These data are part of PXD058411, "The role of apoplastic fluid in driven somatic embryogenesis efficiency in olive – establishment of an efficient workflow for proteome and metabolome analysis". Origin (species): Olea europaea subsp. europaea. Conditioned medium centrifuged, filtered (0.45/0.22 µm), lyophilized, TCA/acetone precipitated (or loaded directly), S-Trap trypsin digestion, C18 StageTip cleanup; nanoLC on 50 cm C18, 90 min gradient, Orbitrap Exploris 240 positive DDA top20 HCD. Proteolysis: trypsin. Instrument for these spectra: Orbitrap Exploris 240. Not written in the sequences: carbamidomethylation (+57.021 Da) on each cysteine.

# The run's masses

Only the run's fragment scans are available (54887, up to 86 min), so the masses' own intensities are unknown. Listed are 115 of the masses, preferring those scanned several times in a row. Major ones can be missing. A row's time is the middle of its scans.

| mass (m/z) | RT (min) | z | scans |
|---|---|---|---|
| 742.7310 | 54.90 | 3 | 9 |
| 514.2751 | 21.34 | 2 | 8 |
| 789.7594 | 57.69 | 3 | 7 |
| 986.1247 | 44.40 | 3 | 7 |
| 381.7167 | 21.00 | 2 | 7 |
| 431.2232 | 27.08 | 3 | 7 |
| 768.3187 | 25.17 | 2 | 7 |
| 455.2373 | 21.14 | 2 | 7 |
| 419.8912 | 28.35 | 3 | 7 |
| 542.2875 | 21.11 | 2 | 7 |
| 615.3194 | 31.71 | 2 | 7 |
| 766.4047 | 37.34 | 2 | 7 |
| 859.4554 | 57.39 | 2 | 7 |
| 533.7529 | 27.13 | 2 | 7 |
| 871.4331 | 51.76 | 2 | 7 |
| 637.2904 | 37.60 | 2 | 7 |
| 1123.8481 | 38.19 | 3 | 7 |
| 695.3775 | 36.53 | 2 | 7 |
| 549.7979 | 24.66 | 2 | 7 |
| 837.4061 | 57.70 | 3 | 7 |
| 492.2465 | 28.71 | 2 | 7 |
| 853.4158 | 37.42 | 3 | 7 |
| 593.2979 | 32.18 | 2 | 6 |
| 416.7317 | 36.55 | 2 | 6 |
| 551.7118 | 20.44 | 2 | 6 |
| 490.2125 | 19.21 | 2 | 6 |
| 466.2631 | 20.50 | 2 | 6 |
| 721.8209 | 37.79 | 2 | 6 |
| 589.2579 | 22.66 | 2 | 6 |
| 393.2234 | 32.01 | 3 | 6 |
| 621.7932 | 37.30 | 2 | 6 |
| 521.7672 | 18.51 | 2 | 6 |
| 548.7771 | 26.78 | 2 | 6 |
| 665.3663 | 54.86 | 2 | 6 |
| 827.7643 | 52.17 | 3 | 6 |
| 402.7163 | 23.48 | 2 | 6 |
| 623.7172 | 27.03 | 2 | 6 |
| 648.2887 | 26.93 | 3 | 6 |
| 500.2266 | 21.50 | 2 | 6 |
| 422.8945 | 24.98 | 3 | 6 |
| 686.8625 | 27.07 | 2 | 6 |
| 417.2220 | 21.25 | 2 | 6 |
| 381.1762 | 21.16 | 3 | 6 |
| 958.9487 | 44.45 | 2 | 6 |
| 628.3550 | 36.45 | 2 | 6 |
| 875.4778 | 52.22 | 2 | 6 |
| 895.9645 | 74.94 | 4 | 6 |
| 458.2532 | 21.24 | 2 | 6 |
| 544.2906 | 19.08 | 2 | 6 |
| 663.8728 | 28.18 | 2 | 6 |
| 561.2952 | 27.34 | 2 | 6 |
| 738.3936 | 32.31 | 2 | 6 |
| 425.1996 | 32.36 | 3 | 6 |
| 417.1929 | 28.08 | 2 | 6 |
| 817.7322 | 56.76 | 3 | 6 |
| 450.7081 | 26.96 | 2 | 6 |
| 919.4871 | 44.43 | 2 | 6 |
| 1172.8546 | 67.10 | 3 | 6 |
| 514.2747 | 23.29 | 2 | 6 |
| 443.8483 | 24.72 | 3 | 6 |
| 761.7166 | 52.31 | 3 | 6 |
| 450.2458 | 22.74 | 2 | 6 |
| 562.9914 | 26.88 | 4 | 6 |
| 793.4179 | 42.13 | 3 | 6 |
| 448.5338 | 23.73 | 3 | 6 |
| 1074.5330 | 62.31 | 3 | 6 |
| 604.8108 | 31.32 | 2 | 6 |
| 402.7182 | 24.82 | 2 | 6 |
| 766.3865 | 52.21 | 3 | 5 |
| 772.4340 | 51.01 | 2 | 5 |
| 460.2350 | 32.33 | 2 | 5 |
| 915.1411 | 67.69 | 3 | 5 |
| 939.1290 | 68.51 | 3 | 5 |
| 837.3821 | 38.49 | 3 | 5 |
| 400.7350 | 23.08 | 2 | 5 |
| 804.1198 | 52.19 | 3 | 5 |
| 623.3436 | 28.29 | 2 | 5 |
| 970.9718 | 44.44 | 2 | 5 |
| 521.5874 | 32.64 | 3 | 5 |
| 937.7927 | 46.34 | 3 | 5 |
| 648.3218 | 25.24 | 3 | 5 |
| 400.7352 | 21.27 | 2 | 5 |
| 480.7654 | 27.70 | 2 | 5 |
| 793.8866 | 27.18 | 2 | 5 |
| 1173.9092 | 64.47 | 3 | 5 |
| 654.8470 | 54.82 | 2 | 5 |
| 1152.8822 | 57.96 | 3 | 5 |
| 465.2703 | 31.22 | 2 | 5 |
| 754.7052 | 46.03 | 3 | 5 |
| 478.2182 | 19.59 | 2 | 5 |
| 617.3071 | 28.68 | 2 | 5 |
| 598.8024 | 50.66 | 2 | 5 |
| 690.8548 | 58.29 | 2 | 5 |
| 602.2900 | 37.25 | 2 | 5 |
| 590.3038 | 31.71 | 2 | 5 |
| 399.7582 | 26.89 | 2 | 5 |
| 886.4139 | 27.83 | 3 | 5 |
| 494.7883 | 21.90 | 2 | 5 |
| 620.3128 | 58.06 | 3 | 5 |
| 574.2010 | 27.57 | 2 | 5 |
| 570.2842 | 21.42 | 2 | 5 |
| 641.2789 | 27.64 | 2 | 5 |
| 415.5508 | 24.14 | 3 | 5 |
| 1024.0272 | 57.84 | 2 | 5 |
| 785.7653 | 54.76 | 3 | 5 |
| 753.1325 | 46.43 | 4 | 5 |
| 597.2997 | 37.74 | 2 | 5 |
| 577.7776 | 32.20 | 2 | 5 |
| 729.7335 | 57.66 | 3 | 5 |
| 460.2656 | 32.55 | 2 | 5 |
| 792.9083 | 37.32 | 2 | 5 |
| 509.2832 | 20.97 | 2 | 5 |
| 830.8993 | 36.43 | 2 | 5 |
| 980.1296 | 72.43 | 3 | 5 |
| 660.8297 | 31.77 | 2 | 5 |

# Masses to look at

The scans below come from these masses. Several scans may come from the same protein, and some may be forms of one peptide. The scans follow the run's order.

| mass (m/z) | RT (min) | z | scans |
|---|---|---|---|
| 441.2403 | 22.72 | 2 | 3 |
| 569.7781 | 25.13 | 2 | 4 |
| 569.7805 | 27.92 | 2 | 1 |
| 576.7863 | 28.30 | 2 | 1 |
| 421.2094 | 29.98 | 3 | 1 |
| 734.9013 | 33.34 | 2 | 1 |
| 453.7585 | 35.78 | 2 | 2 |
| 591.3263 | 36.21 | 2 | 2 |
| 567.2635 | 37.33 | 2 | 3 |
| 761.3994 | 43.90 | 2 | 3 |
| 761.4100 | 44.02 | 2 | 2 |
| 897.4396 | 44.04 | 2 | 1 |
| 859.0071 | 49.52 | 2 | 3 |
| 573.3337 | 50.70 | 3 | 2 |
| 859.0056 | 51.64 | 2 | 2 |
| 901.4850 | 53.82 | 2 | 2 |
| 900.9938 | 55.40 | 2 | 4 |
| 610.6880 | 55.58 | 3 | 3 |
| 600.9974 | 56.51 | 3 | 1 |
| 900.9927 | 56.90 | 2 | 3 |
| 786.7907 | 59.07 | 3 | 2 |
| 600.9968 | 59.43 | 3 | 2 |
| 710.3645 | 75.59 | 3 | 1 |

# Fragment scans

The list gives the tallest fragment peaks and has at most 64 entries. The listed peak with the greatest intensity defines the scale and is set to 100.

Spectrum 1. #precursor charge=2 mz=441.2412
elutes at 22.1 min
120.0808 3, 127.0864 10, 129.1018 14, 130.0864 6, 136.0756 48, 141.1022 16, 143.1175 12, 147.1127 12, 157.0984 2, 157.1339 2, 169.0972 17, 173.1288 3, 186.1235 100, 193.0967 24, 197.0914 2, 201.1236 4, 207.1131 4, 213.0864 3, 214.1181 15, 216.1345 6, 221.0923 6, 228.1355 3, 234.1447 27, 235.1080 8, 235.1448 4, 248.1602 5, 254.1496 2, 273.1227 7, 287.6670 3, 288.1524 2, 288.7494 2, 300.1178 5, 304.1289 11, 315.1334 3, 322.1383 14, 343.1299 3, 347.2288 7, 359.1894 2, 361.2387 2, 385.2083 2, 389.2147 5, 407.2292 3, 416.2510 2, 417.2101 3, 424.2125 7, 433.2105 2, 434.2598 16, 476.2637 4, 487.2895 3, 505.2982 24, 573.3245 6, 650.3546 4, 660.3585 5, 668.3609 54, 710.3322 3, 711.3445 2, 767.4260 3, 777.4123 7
Ion assignments:
186.1235 → a2
668.3609 → y6
136.0756 → Imm-Y
234.1447 → y2
505.2982 → y5
434.2598 → y4
214.1181 → b2
129.1018 → y1-18
322.1383 → int YAS
147.1127 → y1
304.1289 → int YAS-18
235.1080 → int YA
347.2288 → y3
130.0864 → y1-17
216.1345 → y2-18
650.3546 → y6-18
201.1236 → int SL
207.1131 → int YA-28
173.1288 → int SL-28
487.2895 → y5-18
767.4260 → y7
197.0914 → b2-17
416.2510 → y4-18
359.1894 → int ASLS
Match: NVYASLSK
P(correct): 99%
Protein: glucan endo-1,3-beta-D-glucosidase (OLEA9_A078014, A0A8S0UNL5)

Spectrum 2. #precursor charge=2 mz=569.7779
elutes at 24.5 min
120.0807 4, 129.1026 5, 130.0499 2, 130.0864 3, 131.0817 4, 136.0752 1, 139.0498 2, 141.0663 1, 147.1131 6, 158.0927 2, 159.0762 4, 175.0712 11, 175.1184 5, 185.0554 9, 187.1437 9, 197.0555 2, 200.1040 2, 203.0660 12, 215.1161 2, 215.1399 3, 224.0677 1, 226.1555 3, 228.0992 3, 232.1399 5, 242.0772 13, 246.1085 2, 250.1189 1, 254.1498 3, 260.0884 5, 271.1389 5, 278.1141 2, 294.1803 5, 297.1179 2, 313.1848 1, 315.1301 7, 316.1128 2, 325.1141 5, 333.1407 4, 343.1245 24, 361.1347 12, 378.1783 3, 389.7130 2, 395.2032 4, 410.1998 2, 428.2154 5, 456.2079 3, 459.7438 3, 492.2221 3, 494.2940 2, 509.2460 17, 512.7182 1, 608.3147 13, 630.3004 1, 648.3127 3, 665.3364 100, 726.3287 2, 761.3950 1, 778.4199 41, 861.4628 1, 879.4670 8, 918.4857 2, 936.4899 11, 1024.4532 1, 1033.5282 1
Ion assignments:
665.3364 → y6
778.4199 → y7
343.1245 → b4-18
509.2460 → y4
242.0772 → b3-18
608.3147 → y5
203.0660 → b2
361.1347 → b4
175.0712 → a2
936.4899 → y9
185.0554 → b2-18
187.1437 → int TI-28
879.4670 → y8
260.0884 → b3
232.1399 → y2
175.1184 → y1
271.1389 → int GVN
395.2032 → y3
333.1407 → a4
131.0817 → int GT-28
159.0762 → int GT
459.7438 → y9-18^2
378.1783 → y3-17
492.2221 → y4-17
456.2079 → b5-18
648.3127 → y6-17
228.0992 → int SGT-18
215.1399 → int TI
918.4857 → y9-18
215.1161 → y2-17
278.1141 → int NY
246.1085 → int SGT
389.7130 → y7^2
158.0927 → y1-17
250.1189 → int NY-28
761.3950 → y7-17
141.0663 → int GT-18
136.0752 → Imm-Y
861.4628 → y8-18
Match: DSGTIGVNYGR
P(correct): 99%
Protein: glucan endo-1,3-beta-D-glucosidase (OLEA9_A078014, A0A8S0UNL5)

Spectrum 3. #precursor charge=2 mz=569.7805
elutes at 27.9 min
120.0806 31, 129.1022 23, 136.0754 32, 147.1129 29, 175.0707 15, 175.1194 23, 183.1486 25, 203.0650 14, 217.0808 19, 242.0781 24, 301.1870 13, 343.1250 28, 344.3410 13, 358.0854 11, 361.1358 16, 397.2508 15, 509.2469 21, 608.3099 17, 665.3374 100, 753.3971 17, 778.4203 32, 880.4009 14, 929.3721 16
Same precursor as scan 2, but 3 min later. Recurring here: scan 2's b2, b4, y1, y4, y5, y6 and y7.
Ion assignments:
665.3374 → y6
778.4203 → y7
136.0754 → Imm-Y
343.1250 → b4-18
242.0781 → b3-18
175.1194 → y1
509.2469 → y4
608.3099 → y5
361.1358 → b4
175.0707 → a2
203.0650 → b2
Match: DSGTIGVNYGR
P(correct): 99%
Protein: glucan endo-1,3-beta-D-glucosidase (OLEA9_A078014, A0A8S0UNL5)

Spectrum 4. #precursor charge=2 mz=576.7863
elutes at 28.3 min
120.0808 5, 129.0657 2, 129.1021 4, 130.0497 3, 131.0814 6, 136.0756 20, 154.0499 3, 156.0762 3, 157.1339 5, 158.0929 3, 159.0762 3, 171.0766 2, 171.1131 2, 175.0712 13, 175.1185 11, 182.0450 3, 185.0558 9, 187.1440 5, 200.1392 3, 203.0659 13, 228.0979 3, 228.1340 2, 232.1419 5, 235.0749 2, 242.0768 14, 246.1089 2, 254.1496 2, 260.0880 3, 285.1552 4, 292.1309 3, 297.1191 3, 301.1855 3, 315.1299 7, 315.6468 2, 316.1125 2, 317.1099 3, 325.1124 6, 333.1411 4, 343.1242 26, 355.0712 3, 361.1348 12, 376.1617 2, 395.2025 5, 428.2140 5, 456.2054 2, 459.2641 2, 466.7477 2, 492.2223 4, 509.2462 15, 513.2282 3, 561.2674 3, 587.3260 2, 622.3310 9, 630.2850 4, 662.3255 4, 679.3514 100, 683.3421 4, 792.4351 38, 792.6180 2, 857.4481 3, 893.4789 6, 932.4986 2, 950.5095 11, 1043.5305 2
Ion assignments:
679.3514 → y6
792.4351 → y7
343.1242 → b4-18
136.0756 → Imm-Y
509.2462 → y4
242.0768 → b3-18
203.0659 → b2
175.0712 → a2
361.1348 → b4
175.1185 → y1
950.5095 → y9
622.3310 → y5
185.0558 → b2-18
893.4789 → y8
131.0814 → int GT-28
232.1419 → y2
395.2025 → y3
333.1411 → a4
285.1552 → int GIN
662.3255 → y6-17
492.2223 → y4-17
260.0880 → b3
159.0762 → int GT
158.0929 → y1-17
200.1392 → int IN-28
513.2282 → b6-18
228.0979 → int SGT-18
932.4986 → y9-18
456.2054 → b5-18
466.7477 → y9-18^2
228.1340 → int IN
246.1089 → int SGT
171.1131 → int IG
Match: DSGTIGINYGR
P(correct): 99%
Protein: a variant or close relative of glucan endo-1,3-beta-D-glucosidase (OLEA9_A078014, A0A8S0UNL5)

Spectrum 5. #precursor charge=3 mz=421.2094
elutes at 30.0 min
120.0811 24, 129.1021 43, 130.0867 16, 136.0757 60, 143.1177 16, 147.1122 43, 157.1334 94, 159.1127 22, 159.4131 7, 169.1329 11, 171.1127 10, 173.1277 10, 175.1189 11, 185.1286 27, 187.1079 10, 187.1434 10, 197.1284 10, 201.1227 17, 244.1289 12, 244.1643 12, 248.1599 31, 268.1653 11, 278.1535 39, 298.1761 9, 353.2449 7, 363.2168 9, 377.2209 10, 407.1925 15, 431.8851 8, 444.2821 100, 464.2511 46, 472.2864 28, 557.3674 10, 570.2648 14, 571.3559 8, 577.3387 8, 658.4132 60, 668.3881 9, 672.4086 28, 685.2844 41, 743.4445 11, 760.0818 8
Ion assignments:
136.0757 → Imm-Y
464.2511 → y4
129.1021 → y1-18
147.1122 → y1
685.2844 → b5
278.1535 → y2
130.0867 → y1-17
407.1925 → b3
244.1289 → b2
377.2209 → y3
577.3387 → y5
Match: KDYYDISVMK
P(correct): 99%
Protein: Thaumatin-like protein (OLEA9_A062898, A0A8S0SRQ4)

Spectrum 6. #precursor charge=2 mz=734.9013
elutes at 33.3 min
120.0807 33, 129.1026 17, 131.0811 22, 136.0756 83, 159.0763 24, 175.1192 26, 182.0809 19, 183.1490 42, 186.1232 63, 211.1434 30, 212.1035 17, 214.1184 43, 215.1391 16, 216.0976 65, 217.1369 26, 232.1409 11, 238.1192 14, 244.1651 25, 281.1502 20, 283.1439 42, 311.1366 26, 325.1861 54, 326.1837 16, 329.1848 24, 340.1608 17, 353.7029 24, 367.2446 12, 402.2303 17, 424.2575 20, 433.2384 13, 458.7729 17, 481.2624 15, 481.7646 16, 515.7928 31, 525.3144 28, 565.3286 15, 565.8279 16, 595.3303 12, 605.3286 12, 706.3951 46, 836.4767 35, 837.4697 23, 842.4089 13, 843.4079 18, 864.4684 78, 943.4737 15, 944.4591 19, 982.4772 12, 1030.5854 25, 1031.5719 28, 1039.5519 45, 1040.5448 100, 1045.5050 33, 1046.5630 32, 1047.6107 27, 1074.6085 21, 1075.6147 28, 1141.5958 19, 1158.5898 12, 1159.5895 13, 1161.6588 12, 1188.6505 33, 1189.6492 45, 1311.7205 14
Ion assignments:
136.0756 → Imm-Y
864.4684 → b8
325.1861 → int PLN
706.3951 → y12^2
1189.6492 → b11+i
836.4767 → a8
1188.6505 → b11
525.3144 → b5
1075.6147 → b10+i
159.0763 → b2
131.0811 → a2
1074.6085 → b10
424.2575 → int PLNV
281.1502 → y2
182.0809 → y1
340.1608 → int PNQ
481.7646 → b9^2+i
481.2624 → b9^2
238.1192 → b3-18
605.3286 → y5
367.2446 → int PLR
Match: GTPLRPNQPLNVY
P(correct): 99%
Protein: a variant or close relative of glucan endo-1,3-beta-D-glucosidase (OLEA9_A078014, A0A8S0UNL5)

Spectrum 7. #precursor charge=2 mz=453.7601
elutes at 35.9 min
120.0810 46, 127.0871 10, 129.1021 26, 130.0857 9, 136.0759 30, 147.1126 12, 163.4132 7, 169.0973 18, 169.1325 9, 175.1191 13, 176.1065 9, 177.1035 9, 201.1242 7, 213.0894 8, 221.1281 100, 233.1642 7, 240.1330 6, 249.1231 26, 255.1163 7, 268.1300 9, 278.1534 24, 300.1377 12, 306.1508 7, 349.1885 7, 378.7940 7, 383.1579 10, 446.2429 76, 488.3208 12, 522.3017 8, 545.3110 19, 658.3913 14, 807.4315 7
Ion assignments:
221.1281 → a2
446.2429 → y4
120.0810 → Imm-F
249.1231 → b2
129.1021 → y1-18
278.1534 → y2
545.3110 → y5
169.0973 → int PA
658.3913 → y6
147.1126 → y1
300.1377 → int PAM
130.0857 → y1-17
349.1885 → y3
Match: TFLVPAMK
P(correct): 99%
Protein: a variant or close relative of glucan endo-1,3-beta-D-glucosidase (OLEA9_A078014, A0A8S0UNL5)

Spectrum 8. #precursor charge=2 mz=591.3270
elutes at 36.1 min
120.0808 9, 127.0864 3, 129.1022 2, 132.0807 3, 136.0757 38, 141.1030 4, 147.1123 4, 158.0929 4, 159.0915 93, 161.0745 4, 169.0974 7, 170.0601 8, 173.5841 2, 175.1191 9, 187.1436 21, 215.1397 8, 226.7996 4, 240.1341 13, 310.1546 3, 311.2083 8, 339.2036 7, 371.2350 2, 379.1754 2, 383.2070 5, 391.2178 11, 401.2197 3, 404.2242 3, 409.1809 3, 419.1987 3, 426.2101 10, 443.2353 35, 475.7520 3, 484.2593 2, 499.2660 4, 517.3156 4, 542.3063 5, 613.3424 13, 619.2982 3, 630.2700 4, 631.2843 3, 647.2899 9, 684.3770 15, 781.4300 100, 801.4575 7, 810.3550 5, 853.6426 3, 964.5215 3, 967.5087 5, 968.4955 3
Ion assignments:
781.4300 → y9
159.0915 → Imm-W
443.2353 → y5
187.1436 → a2
684.3770 → y8
613.3424 → y7
240.1341 → int PAA
391.2178 → y9^2
426.2101 → y5-17
175.1191 → y1
215.1397 → b2
339.2036 → int PAAV
169.0974 → int PA
967.5087 → y10
383.2070 → b3-18
542.3063 → y6
141.1030 → int PA-28
158.0929 → y1-17
475.7520 → y10-17^2
401.2197 → b3
484.2593 → y10^2
Match: TLWPAAVPGGGR
P(correct): 99%
Protein: Thaumatin-like protein (OLEA9_A062898, A0A8S0SRQ4)

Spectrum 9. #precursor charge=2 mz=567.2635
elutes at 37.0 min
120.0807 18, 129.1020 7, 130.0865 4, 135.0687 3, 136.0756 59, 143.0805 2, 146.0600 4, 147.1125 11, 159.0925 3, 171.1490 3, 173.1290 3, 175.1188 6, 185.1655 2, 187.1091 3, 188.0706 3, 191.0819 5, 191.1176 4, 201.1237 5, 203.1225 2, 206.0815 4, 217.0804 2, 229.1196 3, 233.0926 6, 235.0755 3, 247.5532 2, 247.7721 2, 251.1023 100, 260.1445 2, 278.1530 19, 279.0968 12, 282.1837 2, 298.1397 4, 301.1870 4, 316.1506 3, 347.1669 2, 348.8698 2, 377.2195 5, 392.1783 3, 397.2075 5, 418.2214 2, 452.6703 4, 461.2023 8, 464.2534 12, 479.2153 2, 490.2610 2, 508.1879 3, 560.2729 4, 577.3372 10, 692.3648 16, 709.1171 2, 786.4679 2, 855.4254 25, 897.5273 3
Relative to scan 5, this peptide measures about 128.09 Da lighter. Recurring here: scan 5's y1, y2, y3, y4 and y5. Moved by the same mass: scan 5's b3 to 279.0968 (b2 here).
Ion assignments:
251.1023 → a2
136.0756 → Imm-Y
855.4254 → y7
278.1530 → y2
692.3648 → y6
279.0968 → b2
464.2534 → y4
147.1125 → y1
577.3372 → y5
129.1020 → y1-18
377.2195 → y3
201.1237 → int IS
298.1397 → int DIS-18
130.0865 → y1-17
392.1783 → int YDI
173.1290 → int IS-28
187.1091 → int SV
229.1196 → int DI
316.1506 → int DIS
260.1445 → y2-18
479.2153 → int YDIS
Match: DYYDISVMK
P(correct): 99%
Protein: Thaumatin-like protein (OLEA9_A062898, A0A8S0SRQ4)

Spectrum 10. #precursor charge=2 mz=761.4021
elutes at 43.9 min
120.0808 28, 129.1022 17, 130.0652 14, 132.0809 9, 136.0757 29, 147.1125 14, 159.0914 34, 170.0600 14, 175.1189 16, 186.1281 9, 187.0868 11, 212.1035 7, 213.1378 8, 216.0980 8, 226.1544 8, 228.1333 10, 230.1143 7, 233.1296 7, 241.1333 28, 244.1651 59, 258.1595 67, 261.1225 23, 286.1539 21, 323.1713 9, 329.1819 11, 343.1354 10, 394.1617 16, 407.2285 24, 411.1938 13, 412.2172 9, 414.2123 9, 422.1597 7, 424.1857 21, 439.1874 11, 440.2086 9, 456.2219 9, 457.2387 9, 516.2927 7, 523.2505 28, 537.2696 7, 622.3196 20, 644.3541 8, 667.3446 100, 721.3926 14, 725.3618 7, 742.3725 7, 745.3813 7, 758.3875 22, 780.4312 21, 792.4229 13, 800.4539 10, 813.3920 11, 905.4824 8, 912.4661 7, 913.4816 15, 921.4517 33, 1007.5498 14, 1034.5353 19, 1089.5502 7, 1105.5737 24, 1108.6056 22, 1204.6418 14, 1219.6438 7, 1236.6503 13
Ion assignments:
667.3446 → y5
258.1595 → a2
244.1651 → y2
159.0914 → Imm-W
136.0757 → Imm-Y
407.2285 → y3
261.1225 → int PY
1108.6056 → y9
424.1857 → int PYY
780.4312 → y6
286.1539 → b2
129.1022 → y1-18
147.1125 → y1
1007.5498 → y8
1236.6503 → y10
329.1819 → int VQT
228.1333 → int VQ
414.2123 → b3
457.2387 → int QTNI
226.1544 → y2-18
216.0980 → int TN
1219.6438 → y10-17
233.1296 → int PY-28
725.3618 → b6-17
230.1143 → int QT
212.1035 → int QT-18
537.2696 → int IPYY
Match: WVQTNIIPYYPK
P(correct): 90%
Protein: glucan endo-1,3-beta-D-glucosidase (OLEA9_A078014, A0A8S0UNL5)

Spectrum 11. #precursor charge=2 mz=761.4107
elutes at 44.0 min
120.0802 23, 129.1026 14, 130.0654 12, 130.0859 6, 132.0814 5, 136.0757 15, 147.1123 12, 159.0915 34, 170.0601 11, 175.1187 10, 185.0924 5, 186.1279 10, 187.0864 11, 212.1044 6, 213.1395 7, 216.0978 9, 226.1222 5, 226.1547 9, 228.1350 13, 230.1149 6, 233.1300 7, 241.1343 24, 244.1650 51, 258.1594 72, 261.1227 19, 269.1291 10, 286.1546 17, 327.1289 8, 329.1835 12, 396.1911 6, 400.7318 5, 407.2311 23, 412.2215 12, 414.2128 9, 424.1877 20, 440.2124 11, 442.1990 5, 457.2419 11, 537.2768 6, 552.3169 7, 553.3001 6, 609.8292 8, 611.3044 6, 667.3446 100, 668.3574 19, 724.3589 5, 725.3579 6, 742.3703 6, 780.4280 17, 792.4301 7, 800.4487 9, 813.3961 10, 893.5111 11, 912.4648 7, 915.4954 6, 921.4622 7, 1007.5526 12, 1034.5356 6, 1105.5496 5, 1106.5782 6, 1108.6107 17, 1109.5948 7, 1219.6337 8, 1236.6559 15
Same precursor as scan 10 and at about the same time. The peaks in common include scan 10's y1, y2, y3, y5, y6, y8, y9 and y10.
Ion assignments:
667.3446 → y5
258.1594 → a2
244.1650 → y2
159.0915 → Imm-W
407.2311 → y3
424.1877 → int PYY
261.1227 → int PY
780.4280 → y6
1108.6107 → y9
286.1546 → b2
136.0757 → Imm-Y
1236.6559 → y10
129.1026 → y1-18
228.1350 → int VQ
1007.5526 → y8
147.1123 → y1
329.1835 → int VQT
893.5111 → y7
457.2419 → int QTNI
226.1547 → y2-18
414.2128 → b3
216.0978 → int TN
609.8292 → y10-18^2
1219.6337 → y10-17
233.1300 → int PY-28
230.1149 → int QT
212.1044 → int QT-18
725.3579 → b6-17
130.0859 → y1-17
Match: WVQTNIIPYYPK
P(correct): 99%
Protein: glucan endo-1,3-beta-D-glucosidase (OLEA9_A078014, A0A8S0UNL5)

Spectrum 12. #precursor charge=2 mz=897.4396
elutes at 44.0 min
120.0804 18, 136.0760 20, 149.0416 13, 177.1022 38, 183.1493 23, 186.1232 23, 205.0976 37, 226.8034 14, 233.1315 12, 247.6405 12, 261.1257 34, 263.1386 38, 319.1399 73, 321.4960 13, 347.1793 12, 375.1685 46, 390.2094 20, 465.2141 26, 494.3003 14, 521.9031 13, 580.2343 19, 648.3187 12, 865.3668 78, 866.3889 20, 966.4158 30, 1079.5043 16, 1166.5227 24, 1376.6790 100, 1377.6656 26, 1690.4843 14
Ion assignments:
1376.6790 → y13
865.3668 → y8
319.1399 → b3
177.1022 → a2
205.0976 → b2
966.4158 → y9
465.2141 → y4
1166.5227 → y11
580.2343 → y5
120.0804 → Imm-F
1079.5043 → y10
Match: GFNVPLSLTPTSN[+0.9840]GCTK
P(correct): 98%
Protein: Thaumatin-like protein (OLEA9_A062898, A0A8S0SRQ4)

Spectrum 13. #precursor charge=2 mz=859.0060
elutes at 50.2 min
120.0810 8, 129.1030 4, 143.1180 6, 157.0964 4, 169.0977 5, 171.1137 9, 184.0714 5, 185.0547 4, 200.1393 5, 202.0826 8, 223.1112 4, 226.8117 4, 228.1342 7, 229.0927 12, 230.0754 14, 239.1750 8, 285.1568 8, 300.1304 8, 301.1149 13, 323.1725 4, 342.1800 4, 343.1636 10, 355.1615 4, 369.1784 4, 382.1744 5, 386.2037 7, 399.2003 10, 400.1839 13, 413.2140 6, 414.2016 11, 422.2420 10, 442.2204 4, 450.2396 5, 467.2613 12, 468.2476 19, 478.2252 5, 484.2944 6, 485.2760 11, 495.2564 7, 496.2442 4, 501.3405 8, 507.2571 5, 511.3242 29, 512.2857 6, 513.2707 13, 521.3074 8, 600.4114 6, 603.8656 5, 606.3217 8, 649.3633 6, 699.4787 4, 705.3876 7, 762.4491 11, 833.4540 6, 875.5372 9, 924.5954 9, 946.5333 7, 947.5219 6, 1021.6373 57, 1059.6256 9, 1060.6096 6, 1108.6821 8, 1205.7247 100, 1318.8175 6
Ion assignments:
1205.7247 → y11
1021.6373 → y9
511.3242 → y9^2
229.0927 → int NN
399.2003 → b4
422.2420 → int PPQV
171.1137 → b2
924.5954 → y8
1108.6821 → y10
285.1568 → b3
501.3405 → y4
300.1304 → int ANN
521.3074 → int PPQVV
228.1342 → int NL
495.2564 → b5-17
600.4114 → y5
1318.8175 → y12
143.1180 → a2
512.2857 → b5
413.2140 → int ANNL
382.1744 → b4-17
507.2571 → int PSPPQ
200.1393 → int NL-28
323.1725 → int PPQ
699.4787 → y6
342.1800 → int NNL
129.1030 → y1-18
Match: VANNLPSPPQVVQLLK
P(correct): 99%
Protein: glucan endo-1,3-beta-D-glucosidase (OLEA9_A078014, A0A8S0UNL5)

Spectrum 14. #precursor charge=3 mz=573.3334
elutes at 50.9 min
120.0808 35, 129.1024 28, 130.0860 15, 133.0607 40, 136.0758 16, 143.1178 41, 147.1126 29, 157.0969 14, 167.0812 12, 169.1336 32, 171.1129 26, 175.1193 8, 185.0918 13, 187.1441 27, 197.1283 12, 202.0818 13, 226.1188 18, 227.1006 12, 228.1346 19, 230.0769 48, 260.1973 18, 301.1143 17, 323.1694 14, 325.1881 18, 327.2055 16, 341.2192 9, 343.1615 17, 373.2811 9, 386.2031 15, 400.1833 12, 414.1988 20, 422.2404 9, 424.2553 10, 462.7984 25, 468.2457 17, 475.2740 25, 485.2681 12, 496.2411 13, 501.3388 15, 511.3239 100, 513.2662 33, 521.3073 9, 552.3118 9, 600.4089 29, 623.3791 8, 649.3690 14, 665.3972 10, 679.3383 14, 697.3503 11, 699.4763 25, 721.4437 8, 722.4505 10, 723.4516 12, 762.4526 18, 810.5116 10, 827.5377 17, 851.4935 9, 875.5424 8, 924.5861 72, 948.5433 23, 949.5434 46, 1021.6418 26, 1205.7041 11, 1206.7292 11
Relative to scan 13, this peptide measures about 0.98 Da heavier. The peaks in common include that scan's b2, y4, y5, y6, y8, y9 and y9^2. Moved by the same mass: scan 13's b4 to 400.1833, b5 to 513.2662.
Ion assignments:
511.3239 → y9^2
924.5861 → y8
230.0769 → int N[+0.9840]N
143.1178 → a2
513.2662 → b5
147.1126 → y1
600.4089 → y5
129.1024 → y1-18
187.1441 → y3^2
171.1129 → b2
1021.6418 → y9
699.4763 → y6
462.7984 → y8^2
414.1988 → int AN[+0.9840]NL
228.1346 → int NL
325.1881 → int NLP
260.1973 → y2
226.1188 → int PQ
343.1615 → int N[+0.9840]NL
827.5377 → y7
301.1143 → int AN[+0.9840]N
327.2055 → int QVV
130.0860 → y1-17
501.3388 → y4
649.3690 → int PPQVVQ
679.3383 → b7-18
323.1694 → int PPQ
157.0969 → int PS-28
202.0818 → int N[+0.9840]N-28
496.2411 → b5-17
185.0918 → int PS
485.2681 → a5
167.0812 → int PS-18
400.1833 → b4
697.3503 → b7
665.3972 → int PQVVQL
424.2553 → int PQVV
810.5116 → y7-17
373.2811 → y3
341.2192 → int VQL
422.2404 → int PPQV
521.3073 → int PPQVV
552.3118 → int PQVVQ
Match: VAN[+0.9840]NLPSPPQVVQLLK
P(correct): 65%
Other candidates: VANN[+0.9840]LPSPPQVVQLLK (30%)
Too few site-determining ions to place the modification firmly.
Protein: glucan endo-1,3-beta-D-glucosidase (OLEA9_A078014, A0A8S0UNL5)

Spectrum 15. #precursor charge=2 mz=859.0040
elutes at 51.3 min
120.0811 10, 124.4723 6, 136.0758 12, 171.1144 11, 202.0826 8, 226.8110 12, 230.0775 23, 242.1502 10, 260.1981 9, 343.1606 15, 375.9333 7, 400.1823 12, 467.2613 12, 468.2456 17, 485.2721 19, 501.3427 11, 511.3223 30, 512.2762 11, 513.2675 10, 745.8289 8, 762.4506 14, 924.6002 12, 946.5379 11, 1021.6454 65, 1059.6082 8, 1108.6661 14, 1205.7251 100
The same precursor as scan 13. Shared peaks include that scan's b2, b5, y4, y8, y9, y9^2, y10 and y11.
Ion assignments:
1205.7251 → y11
1021.6454 → y9
511.3223 → y9^2
1108.6661 → y10
924.6002 → y8
171.1144 → b2
512.2762 → b5
501.3427 → y4
242.1502 → int QL
260.1981 → y2
Match: VANNLPSPPQVVQLLK
P(correct): 90%
Protein: glucan endo-1,3-beta-D-glucosidase (OLEA9_A078014, A0A8S0UNL5)

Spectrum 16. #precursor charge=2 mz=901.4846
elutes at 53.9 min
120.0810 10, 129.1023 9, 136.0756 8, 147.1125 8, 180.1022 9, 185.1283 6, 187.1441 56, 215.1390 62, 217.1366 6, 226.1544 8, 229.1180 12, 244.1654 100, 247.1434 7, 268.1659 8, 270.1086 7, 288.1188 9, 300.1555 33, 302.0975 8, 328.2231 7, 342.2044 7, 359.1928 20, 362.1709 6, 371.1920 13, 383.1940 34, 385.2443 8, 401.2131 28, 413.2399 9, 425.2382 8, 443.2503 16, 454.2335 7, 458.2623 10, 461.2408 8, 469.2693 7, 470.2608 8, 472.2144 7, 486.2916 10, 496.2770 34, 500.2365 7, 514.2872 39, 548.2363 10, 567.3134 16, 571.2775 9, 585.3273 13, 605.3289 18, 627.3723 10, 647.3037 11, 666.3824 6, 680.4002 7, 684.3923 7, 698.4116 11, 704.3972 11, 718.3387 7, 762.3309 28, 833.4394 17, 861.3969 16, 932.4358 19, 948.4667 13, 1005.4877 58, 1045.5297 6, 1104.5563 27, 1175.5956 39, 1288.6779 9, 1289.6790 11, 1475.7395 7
Ion assignments:
244.1654 → y2
215.1390 → b2
1005.4877 → y9
187.1441 → a2
1175.5956 → y11
514.2872 → b5
496.2770 → b5-18
300.1555 → int IDA
1104.5563 → y10
359.1928 → y3
605.3289 → y5
833.4394 → y7
443.2503 → b4
371.1920 → int DAIA
948.4667 → y8
229.1180 → int ID
1289.6790 → y12+i
704.3972 → y6
698.4116 → b7
458.2623 → y4
120.0810 → Imm-F
486.2916 → a5
627.3723 → b6
413.2399 → int LIDA
129.1023 → y1-18
1288.6779 → y12
147.1125 → y1
461.2408 → int VFVD
425.2382 → b4-18
226.1544 → y2-18
302.0975 → int GN[+0.9840]E
342.2044 → int LID
328.2231 → b3
680.4002 → b7-18
247.1434 → int VF
362.1709 → int FVD
185.1283 → int AI
Match: TLIDAIAVGN[+0.9840]EVFVDPK
P(correct): 99%
Protein: glucan endo-1,3-beta-D-glucosidase (OLEA9_A078014, A0A8S0UNL5)

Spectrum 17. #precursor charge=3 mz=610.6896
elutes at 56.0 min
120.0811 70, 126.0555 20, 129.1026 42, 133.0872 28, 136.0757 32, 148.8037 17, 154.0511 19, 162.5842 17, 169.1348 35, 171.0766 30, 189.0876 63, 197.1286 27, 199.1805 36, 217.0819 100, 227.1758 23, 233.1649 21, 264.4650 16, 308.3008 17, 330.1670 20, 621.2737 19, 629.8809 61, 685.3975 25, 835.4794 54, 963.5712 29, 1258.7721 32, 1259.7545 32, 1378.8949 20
Ion assignments:
217.0819 → b2
120.0811 → Imm-F
189.0876 → a2
629.8809 → y11^2
835.4794 → y7
129.1026 → y1-18
199.1805 → int LI-28
169.1348 → int PV-28
1258.7721 → y11
963.5712 → y8
197.1286 → int PV
685.3975 → y12-18^2
227.1758 → int LI
330.1670 → b3
Match: SELIEPVVKPMLSFLK
P(correct): 90%
Protein: a variant or close relative of glucan endo-1,3-beta-D-glucosidase (OLEA9_A078014, A0A8S0UNL5)

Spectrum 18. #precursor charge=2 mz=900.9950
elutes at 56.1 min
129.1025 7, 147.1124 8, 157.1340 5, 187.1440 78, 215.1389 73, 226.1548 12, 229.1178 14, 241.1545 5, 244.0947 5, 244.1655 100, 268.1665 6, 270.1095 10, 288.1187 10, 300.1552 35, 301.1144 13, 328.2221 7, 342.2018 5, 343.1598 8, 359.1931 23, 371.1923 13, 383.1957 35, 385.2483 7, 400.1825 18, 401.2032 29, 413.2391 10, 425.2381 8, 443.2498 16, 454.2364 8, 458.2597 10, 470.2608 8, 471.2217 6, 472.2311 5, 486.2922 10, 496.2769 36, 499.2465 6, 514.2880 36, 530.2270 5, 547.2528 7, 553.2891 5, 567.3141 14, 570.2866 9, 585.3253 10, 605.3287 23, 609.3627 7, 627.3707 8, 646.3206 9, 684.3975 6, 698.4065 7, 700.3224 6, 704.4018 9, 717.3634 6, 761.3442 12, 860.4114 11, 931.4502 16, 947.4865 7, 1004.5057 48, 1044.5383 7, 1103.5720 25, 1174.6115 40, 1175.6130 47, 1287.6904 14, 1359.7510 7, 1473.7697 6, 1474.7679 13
Relative to scan 16, the neutral mass is about 0.98 Da lighter. The peaks in common include scan 16's b6, b7, y1, y2, y3, y4, y5 and y6. Shifted by that mass: scan 16's y8 to 947.4865, y9 to 1004.5057, y10 to 1103.5720, y11 to 1174.6115, y12 to 1287.6904.
Ion assignments:
244.1655 → y2
187.1440 → a2
215.1389 → b2
1004.5057 → y9
1175.6130 → y11+i
1174.6115 → y11
514.2880 → b5
496.2769 → b5-18
300.1552 → int IDA
1103.5720 → y10
359.1931 → y3
605.3287 → y5
400.1825 → int VGNE
443.2498 → b4
229.1178 → int ID
1287.6904 → y12
301.1144 → int GNE
371.1923 → int DAIA
226.1548 → y2-18
486.2922 → a5
413.2391 → int LIDA
458.2597 → y4
704.4018 → y6
627.3707 → b6
425.2381 → b4-18
147.1124 → y1
343.1598 → int NEV
609.3627 → b6-18
328.2221 → b3
698.4065 → b7
947.4865 → y8
129.1025 → y1-18
1473.7697 → y14
342.2018 → int LID
244.0947 → int NE
Match: TLIDAIAVGNEVFVDPK
P(correct): 99%
Protein: glucan endo-1,3-beta-D-glucosidase (OLEA9_A078014, A0A8S0UNL5)

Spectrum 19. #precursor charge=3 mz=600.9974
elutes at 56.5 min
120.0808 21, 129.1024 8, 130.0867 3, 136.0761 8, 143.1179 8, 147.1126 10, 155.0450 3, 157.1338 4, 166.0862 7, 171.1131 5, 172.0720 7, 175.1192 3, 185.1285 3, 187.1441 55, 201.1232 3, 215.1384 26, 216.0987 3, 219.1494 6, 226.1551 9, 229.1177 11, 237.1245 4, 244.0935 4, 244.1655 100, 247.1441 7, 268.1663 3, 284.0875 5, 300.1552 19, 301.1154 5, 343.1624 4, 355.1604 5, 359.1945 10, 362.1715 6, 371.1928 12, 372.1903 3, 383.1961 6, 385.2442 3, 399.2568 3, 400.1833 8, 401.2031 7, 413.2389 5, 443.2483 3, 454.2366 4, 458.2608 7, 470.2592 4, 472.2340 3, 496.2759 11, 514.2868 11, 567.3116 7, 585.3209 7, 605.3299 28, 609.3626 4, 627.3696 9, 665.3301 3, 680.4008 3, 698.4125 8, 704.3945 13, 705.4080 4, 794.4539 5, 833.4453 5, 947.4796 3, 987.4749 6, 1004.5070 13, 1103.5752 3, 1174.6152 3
The same neutral mass as scan 18, at another charge and at about the same time. The peaks in common include scan 18's y3, y4, y5, y6, y8, y9, y10 and y11.
Ion assignments:
244.1655 → y2
187.1441 → a2
605.3299 → y5
215.1384 → b2
120.0808 → Imm-F
300.1552 → int IDA
1004.5070 → y9
704.3945 → y6
371.1928 → int DAIA
514.2868 → b5
229.1177 → int ID
496.2759 → b5-18
359.1945 → y3
147.1126 → y1
226.1551 → y2-18
627.3696 → b6
129.1024 → y1-18
698.4125 → b7
400.1833 → int VGNE
143.1179 → int AV-28
172.0720 → int GN
247.1441 → int VF
458.2608 → y4
567.3116 → y16^3
362.1715 → int FVD
219.1494 → int VF-28
987.4749 → y9-17
301.1154 → int GNE
413.2389 → int LIDA
833.4453 → y7
171.1131 → int AV
609.3626 → b6-18
244.0935 → int NE
157.1338 → int AI-28
343.1624 → int NEV
201.1232 → int ID-28
216.0987 → int NE-28
1103.5752 → y10
1174.6152 → y11
947.4796 → y8
680.4008 → b7-18
130.0867 → y1-17
185.1285 → int AI
443.2483 → b4
Match: TLIDAIAVGNEVFVDPK
P(correct): 99%
Protein: glucan endo-1,3-beta-D-glucosidase (OLEA9_A078014, A0A8S0UNL5)

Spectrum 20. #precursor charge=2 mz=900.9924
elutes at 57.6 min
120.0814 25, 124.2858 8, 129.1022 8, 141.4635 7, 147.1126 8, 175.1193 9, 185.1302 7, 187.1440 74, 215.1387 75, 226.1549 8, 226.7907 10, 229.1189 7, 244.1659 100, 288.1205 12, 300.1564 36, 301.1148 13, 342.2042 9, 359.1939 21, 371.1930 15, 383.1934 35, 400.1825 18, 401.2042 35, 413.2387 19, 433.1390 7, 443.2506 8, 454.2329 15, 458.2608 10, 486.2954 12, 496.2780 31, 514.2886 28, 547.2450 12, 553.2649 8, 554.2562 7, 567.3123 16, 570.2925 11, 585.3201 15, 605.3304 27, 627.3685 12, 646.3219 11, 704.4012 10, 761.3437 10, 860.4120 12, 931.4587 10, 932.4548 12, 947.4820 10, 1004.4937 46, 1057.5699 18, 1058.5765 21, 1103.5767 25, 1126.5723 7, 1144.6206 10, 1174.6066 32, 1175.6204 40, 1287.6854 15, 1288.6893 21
The same neutral mass as scan 19, in a different charge state. Recurring here: scan 19's y3, y4, y5, y6, y8, y9, y10 and y11.
Ion assignments:
244.1659 → y2
215.1387 → b2
187.1440 → a2
1004.4937 → y9
300.1564 → int IDA
1174.6066 → y11
496.2780 → b5-18
514.2886 → b5
605.3304 → y5
120.0814 → Imm-F
1103.5767 → y10
359.1939 → y3
1288.6893 → y12+i
413.2387 → int LIDA
400.1825 → int VGNE
371.1930 → int DAIA
1287.6854 → y12
301.1148 → int GNE
486.2954 → a5
627.3685 → b6
704.4012 → y6
947.4820 → y8
458.2608 → y4
342.2042 → int LID
226.1549 → y2-18
147.1126 → y1
443.2506 → b4
129.1022 → y1-18
185.1302 → int AI
229.1189 → int ID
Match: TLIDAIAVGNEVFVDPK
P(correct): 99%
Protein: glucan endo-1,3-beta-D-glucosidase (OLEA9_A078014, A0A8S0UNL5)

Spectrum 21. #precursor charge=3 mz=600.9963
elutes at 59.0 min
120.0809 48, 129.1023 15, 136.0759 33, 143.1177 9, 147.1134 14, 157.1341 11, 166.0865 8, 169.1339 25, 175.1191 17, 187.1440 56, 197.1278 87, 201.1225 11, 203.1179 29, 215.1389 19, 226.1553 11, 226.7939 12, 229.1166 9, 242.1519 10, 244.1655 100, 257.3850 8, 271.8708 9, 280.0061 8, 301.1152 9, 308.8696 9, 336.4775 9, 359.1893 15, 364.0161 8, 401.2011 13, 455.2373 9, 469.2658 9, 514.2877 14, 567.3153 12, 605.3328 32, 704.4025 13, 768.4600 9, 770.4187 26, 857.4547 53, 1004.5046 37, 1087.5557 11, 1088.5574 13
Same neutral mass as scan 20, at another charge. The peaks in common include scan 20's b2, b5, y1, y2, y3, y5, y6 and y9.
Ion assignments:
244.1655 → y2
197.1278 → b2-18
187.1440 → a2
120.0809 → Imm-F
1004.5046 → y9
605.3328 → y5
215.1389 → b2
359.1893 → y3
129.1023 → y1-18
514.2877 → b5
147.1134 → y1
704.4025 → y6
567.3153 → y16^3
201.1225 → int ID-28
226.1553 → y2-18
229.1166 → int ID
301.1152 → int GNE
Match: TLIDAIAVGNEVFVDPK
P(correct): 99%
Protein: glucan endo-1,3-beta-D-glucosidase (OLEA9_A078014, A0A8S0UNL5)

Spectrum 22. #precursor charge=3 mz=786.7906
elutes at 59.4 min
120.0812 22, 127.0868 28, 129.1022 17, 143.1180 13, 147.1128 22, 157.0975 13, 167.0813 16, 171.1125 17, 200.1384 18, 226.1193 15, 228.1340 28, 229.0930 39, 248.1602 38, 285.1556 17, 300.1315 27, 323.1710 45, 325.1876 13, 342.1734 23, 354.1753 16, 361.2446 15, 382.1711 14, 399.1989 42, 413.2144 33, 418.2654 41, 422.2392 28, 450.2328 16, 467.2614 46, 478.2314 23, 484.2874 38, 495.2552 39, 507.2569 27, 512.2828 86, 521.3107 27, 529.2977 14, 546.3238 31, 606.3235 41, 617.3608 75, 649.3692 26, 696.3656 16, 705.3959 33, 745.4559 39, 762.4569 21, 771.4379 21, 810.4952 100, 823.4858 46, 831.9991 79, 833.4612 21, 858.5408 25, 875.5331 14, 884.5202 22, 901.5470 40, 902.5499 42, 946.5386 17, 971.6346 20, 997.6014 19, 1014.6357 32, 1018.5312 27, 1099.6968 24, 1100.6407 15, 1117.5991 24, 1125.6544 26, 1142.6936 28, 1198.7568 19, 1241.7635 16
Compared with scan 13, this peptide measures about 641.35 Da heavier. Recurring here: that scan's b2, b3, b4 and b5. Moved by the same mass, divided by the ion's charge: that scan's y4 to 1142.6936 (y10 here), y5 to 1241.7635 (y11 here), y9^2 to 831.9991 (y15^2 here).
Ion assignments:
512.2828 → b5
831.9991 → y15^2
617.3608 → y6
823.4858 → y15-17^2
323.1710 → int PPQ
399.1989 → b4
902.5499 → y8+i
606.3235 → int PSPPQV
418.2654 → y4
901.5470 → y8
495.2552 → b5-17
229.0930 → int NN
484.2874 → a5
248.1602 → y2
413.2144 → int ANNL
1014.6357 → y9
546.3238 → y5
1142.6936 → y10
422.2392 → int PPQV
228.1340 → int NL
521.3107 → int PPQVV
300.1315 → int ANN
507.2569 → int PSPPQ
1018.5312 → b10
649.3692 → int PPQVVQ
1125.6544 → y10-17
1117.5991 → b11
147.1128 → y1
884.5202 → y8-17
771.4379 → y7-17
997.6014 → y9-17
200.1384 → int NL-28
285.1556 → b3
129.1022 → y1-18
171.1125 → b2
1241.7635 → y11
696.3656 → b7
361.2446 → y3
226.1193 → int PQ
529.2977 → y5-17
382.1711 → b4-17
325.1876 → int NLP
143.1180 → a2
Match: VANNLPSPPQVVQLLK[+43.0058]AQGLTK
P(correct): 90%
Protein: glucan endo-1,3-beta-D-glucosidase (OLEA9_A078014, A0A8S0UNL5)

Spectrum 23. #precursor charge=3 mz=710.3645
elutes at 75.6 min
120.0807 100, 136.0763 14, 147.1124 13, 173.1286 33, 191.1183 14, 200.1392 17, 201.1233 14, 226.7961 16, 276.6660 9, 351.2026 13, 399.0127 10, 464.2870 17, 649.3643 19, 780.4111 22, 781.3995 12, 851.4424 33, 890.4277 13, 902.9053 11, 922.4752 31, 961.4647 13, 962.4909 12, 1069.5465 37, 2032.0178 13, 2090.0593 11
Ion assignments:
120.0807 → Imm-F
1069.5465 → y10
173.1286 → a2
851.4424 → y8
922.4752 → y9
780.4111 → y7
649.3643 → y6
464.2870 → y4
201.1233 → b2
351.2026 → y3
147.1124 → y1
961.4647 → b9
890.4277 → b8
Match: SLFEAQVDAVFAAMNALGFK
P(correct): 99%
Protein: a variant or close relative of glucan endo-1,3-beta-D-glucosidase (OLEA9_A078014, A0A8S0UNL5)

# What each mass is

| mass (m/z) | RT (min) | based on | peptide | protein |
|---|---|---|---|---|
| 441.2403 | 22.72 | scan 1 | NVYASLSK | glucan endo-1,3-beta-D-glucosidase (A0A8S0UNL5) |
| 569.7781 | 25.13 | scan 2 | DSGTIGVNYGR | glucan endo-1,3-beta-D-glucosidase (A0A8S0UNL5) |
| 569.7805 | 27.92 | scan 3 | DSGTIGVNYGR | glucan endo-1,3-beta-D-glucosidase (A0A8S0UNL5) |
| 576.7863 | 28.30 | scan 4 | DSGTIGINYGR | a variant or close relative of glucan endo-1,3-beta-D-glucosidase (A0A8S0UNL5) |
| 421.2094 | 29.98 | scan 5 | KDYYDISVMK | Thaumatin-like protein (A0A8S0SRQ4) |
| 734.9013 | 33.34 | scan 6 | GTPLRPNQPLNVY | a variant or close relative of glucan endo-1,3-beta-D-glucosidase (A0A8S0UNL5) |
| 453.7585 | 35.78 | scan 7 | TFLVPAMK | a variant or close relative of glucan endo-1,3-beta-D-glucosidase (A0A8S0UNL5) |
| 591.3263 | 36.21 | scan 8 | TLWPAAVPGGGR | Thaumatin-like protein (A0A8S0SRQ4) |
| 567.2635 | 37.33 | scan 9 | DYYDISVMK | Thaumatin-like protein (A0A8S0SRQ4) |
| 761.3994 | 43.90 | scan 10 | WVQTNIIPYYPK | glucan endo-1,3-beta-D-glucosidase (A0A8S0UNL5) |
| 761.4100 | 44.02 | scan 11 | WVQTNIIPYYPK | glucan endo-1,3-beta-D-glucosidase (A0A8S0UNL5) |
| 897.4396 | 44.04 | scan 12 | GFNVPLSLTPTSN[+0.9840]GCTK | Thaumatin-like protein (A0A8S0SRQ4) |
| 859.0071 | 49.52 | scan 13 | VANNLPSPPQVVQLLK | glucan endo-1,3-beta-D-glucosidase (A0A8S0UNL5) |
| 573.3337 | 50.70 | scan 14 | VAN[+0.9840]NLPSPPQVVQLLK (site uncertain) | glucan endo-1,3-beta-D-glucosidase (A0A8S0UNL5) |
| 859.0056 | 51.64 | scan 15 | VANNLPSPPQVVQLLK | glucan endo-1,3-beta-D-glucosidase (A0A8S0UNL5) |
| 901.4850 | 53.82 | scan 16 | TLIDAIAVGN[+0.9840]EVFVDPK | glucan endo-1,3-beta-D-glucosidase (A0A8S0UNL5) |
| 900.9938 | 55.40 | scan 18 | TLIDAIAVGNEVFVDPK | glucan endo-1,3-beta-D-glucosidase (A0A8S0UNL5) |
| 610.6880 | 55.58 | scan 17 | SELIEPVVKPMLSFLK | a variant or close relative of glucan endo-1,3-beta-D-glucosidase (A0A8S0UNL5) |
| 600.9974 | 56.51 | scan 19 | TLIDAIAVGNEVFVDPK | glucan endo-1,3-beta-D-glucosidase (A0A8S0UNL5) |
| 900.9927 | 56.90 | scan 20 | TLIDAIAVGNEVFVDPK | glucan endo-1,3-beta-D-glucosidase (A0A8S0UNL5) |
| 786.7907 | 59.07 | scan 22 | VANNLPSPPQVVQLLK[+43.0058]AQGLTK | glucan endo-1,3-beta-D-glucosidase (A0A8S0UNL5) |
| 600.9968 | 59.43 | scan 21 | TLIDAIAVGNEVFVDPK | glucan endo-1,3-beta-D-glucosidase (A0A8S0UNL5) |
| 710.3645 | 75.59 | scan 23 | SLFEAQVDAVFAAMNALGFK | a variant or close relative of glucan endo-1,3-beta-D-glucosidase (A0A8S0UNL5) |

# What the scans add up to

- Scans 1, 2, 3, 4, 6, 7, 10, 11, 13, 14, 15, 16, 17, 18, 19, 20, 21, 22 and 23: 11 peptides of glucan endo-1,3-beta-D-glucosidase (OLEA9_A078014, A0A8S0UNL5) or of its close relatives.
- Scans 5, 8, 9 and 12: 4 peptides of Thaumatin-like protein (OLEA9_A062898, A0A8S0SRQ4). These scans cover residues 33-44 and 112-138 of its 221 residues.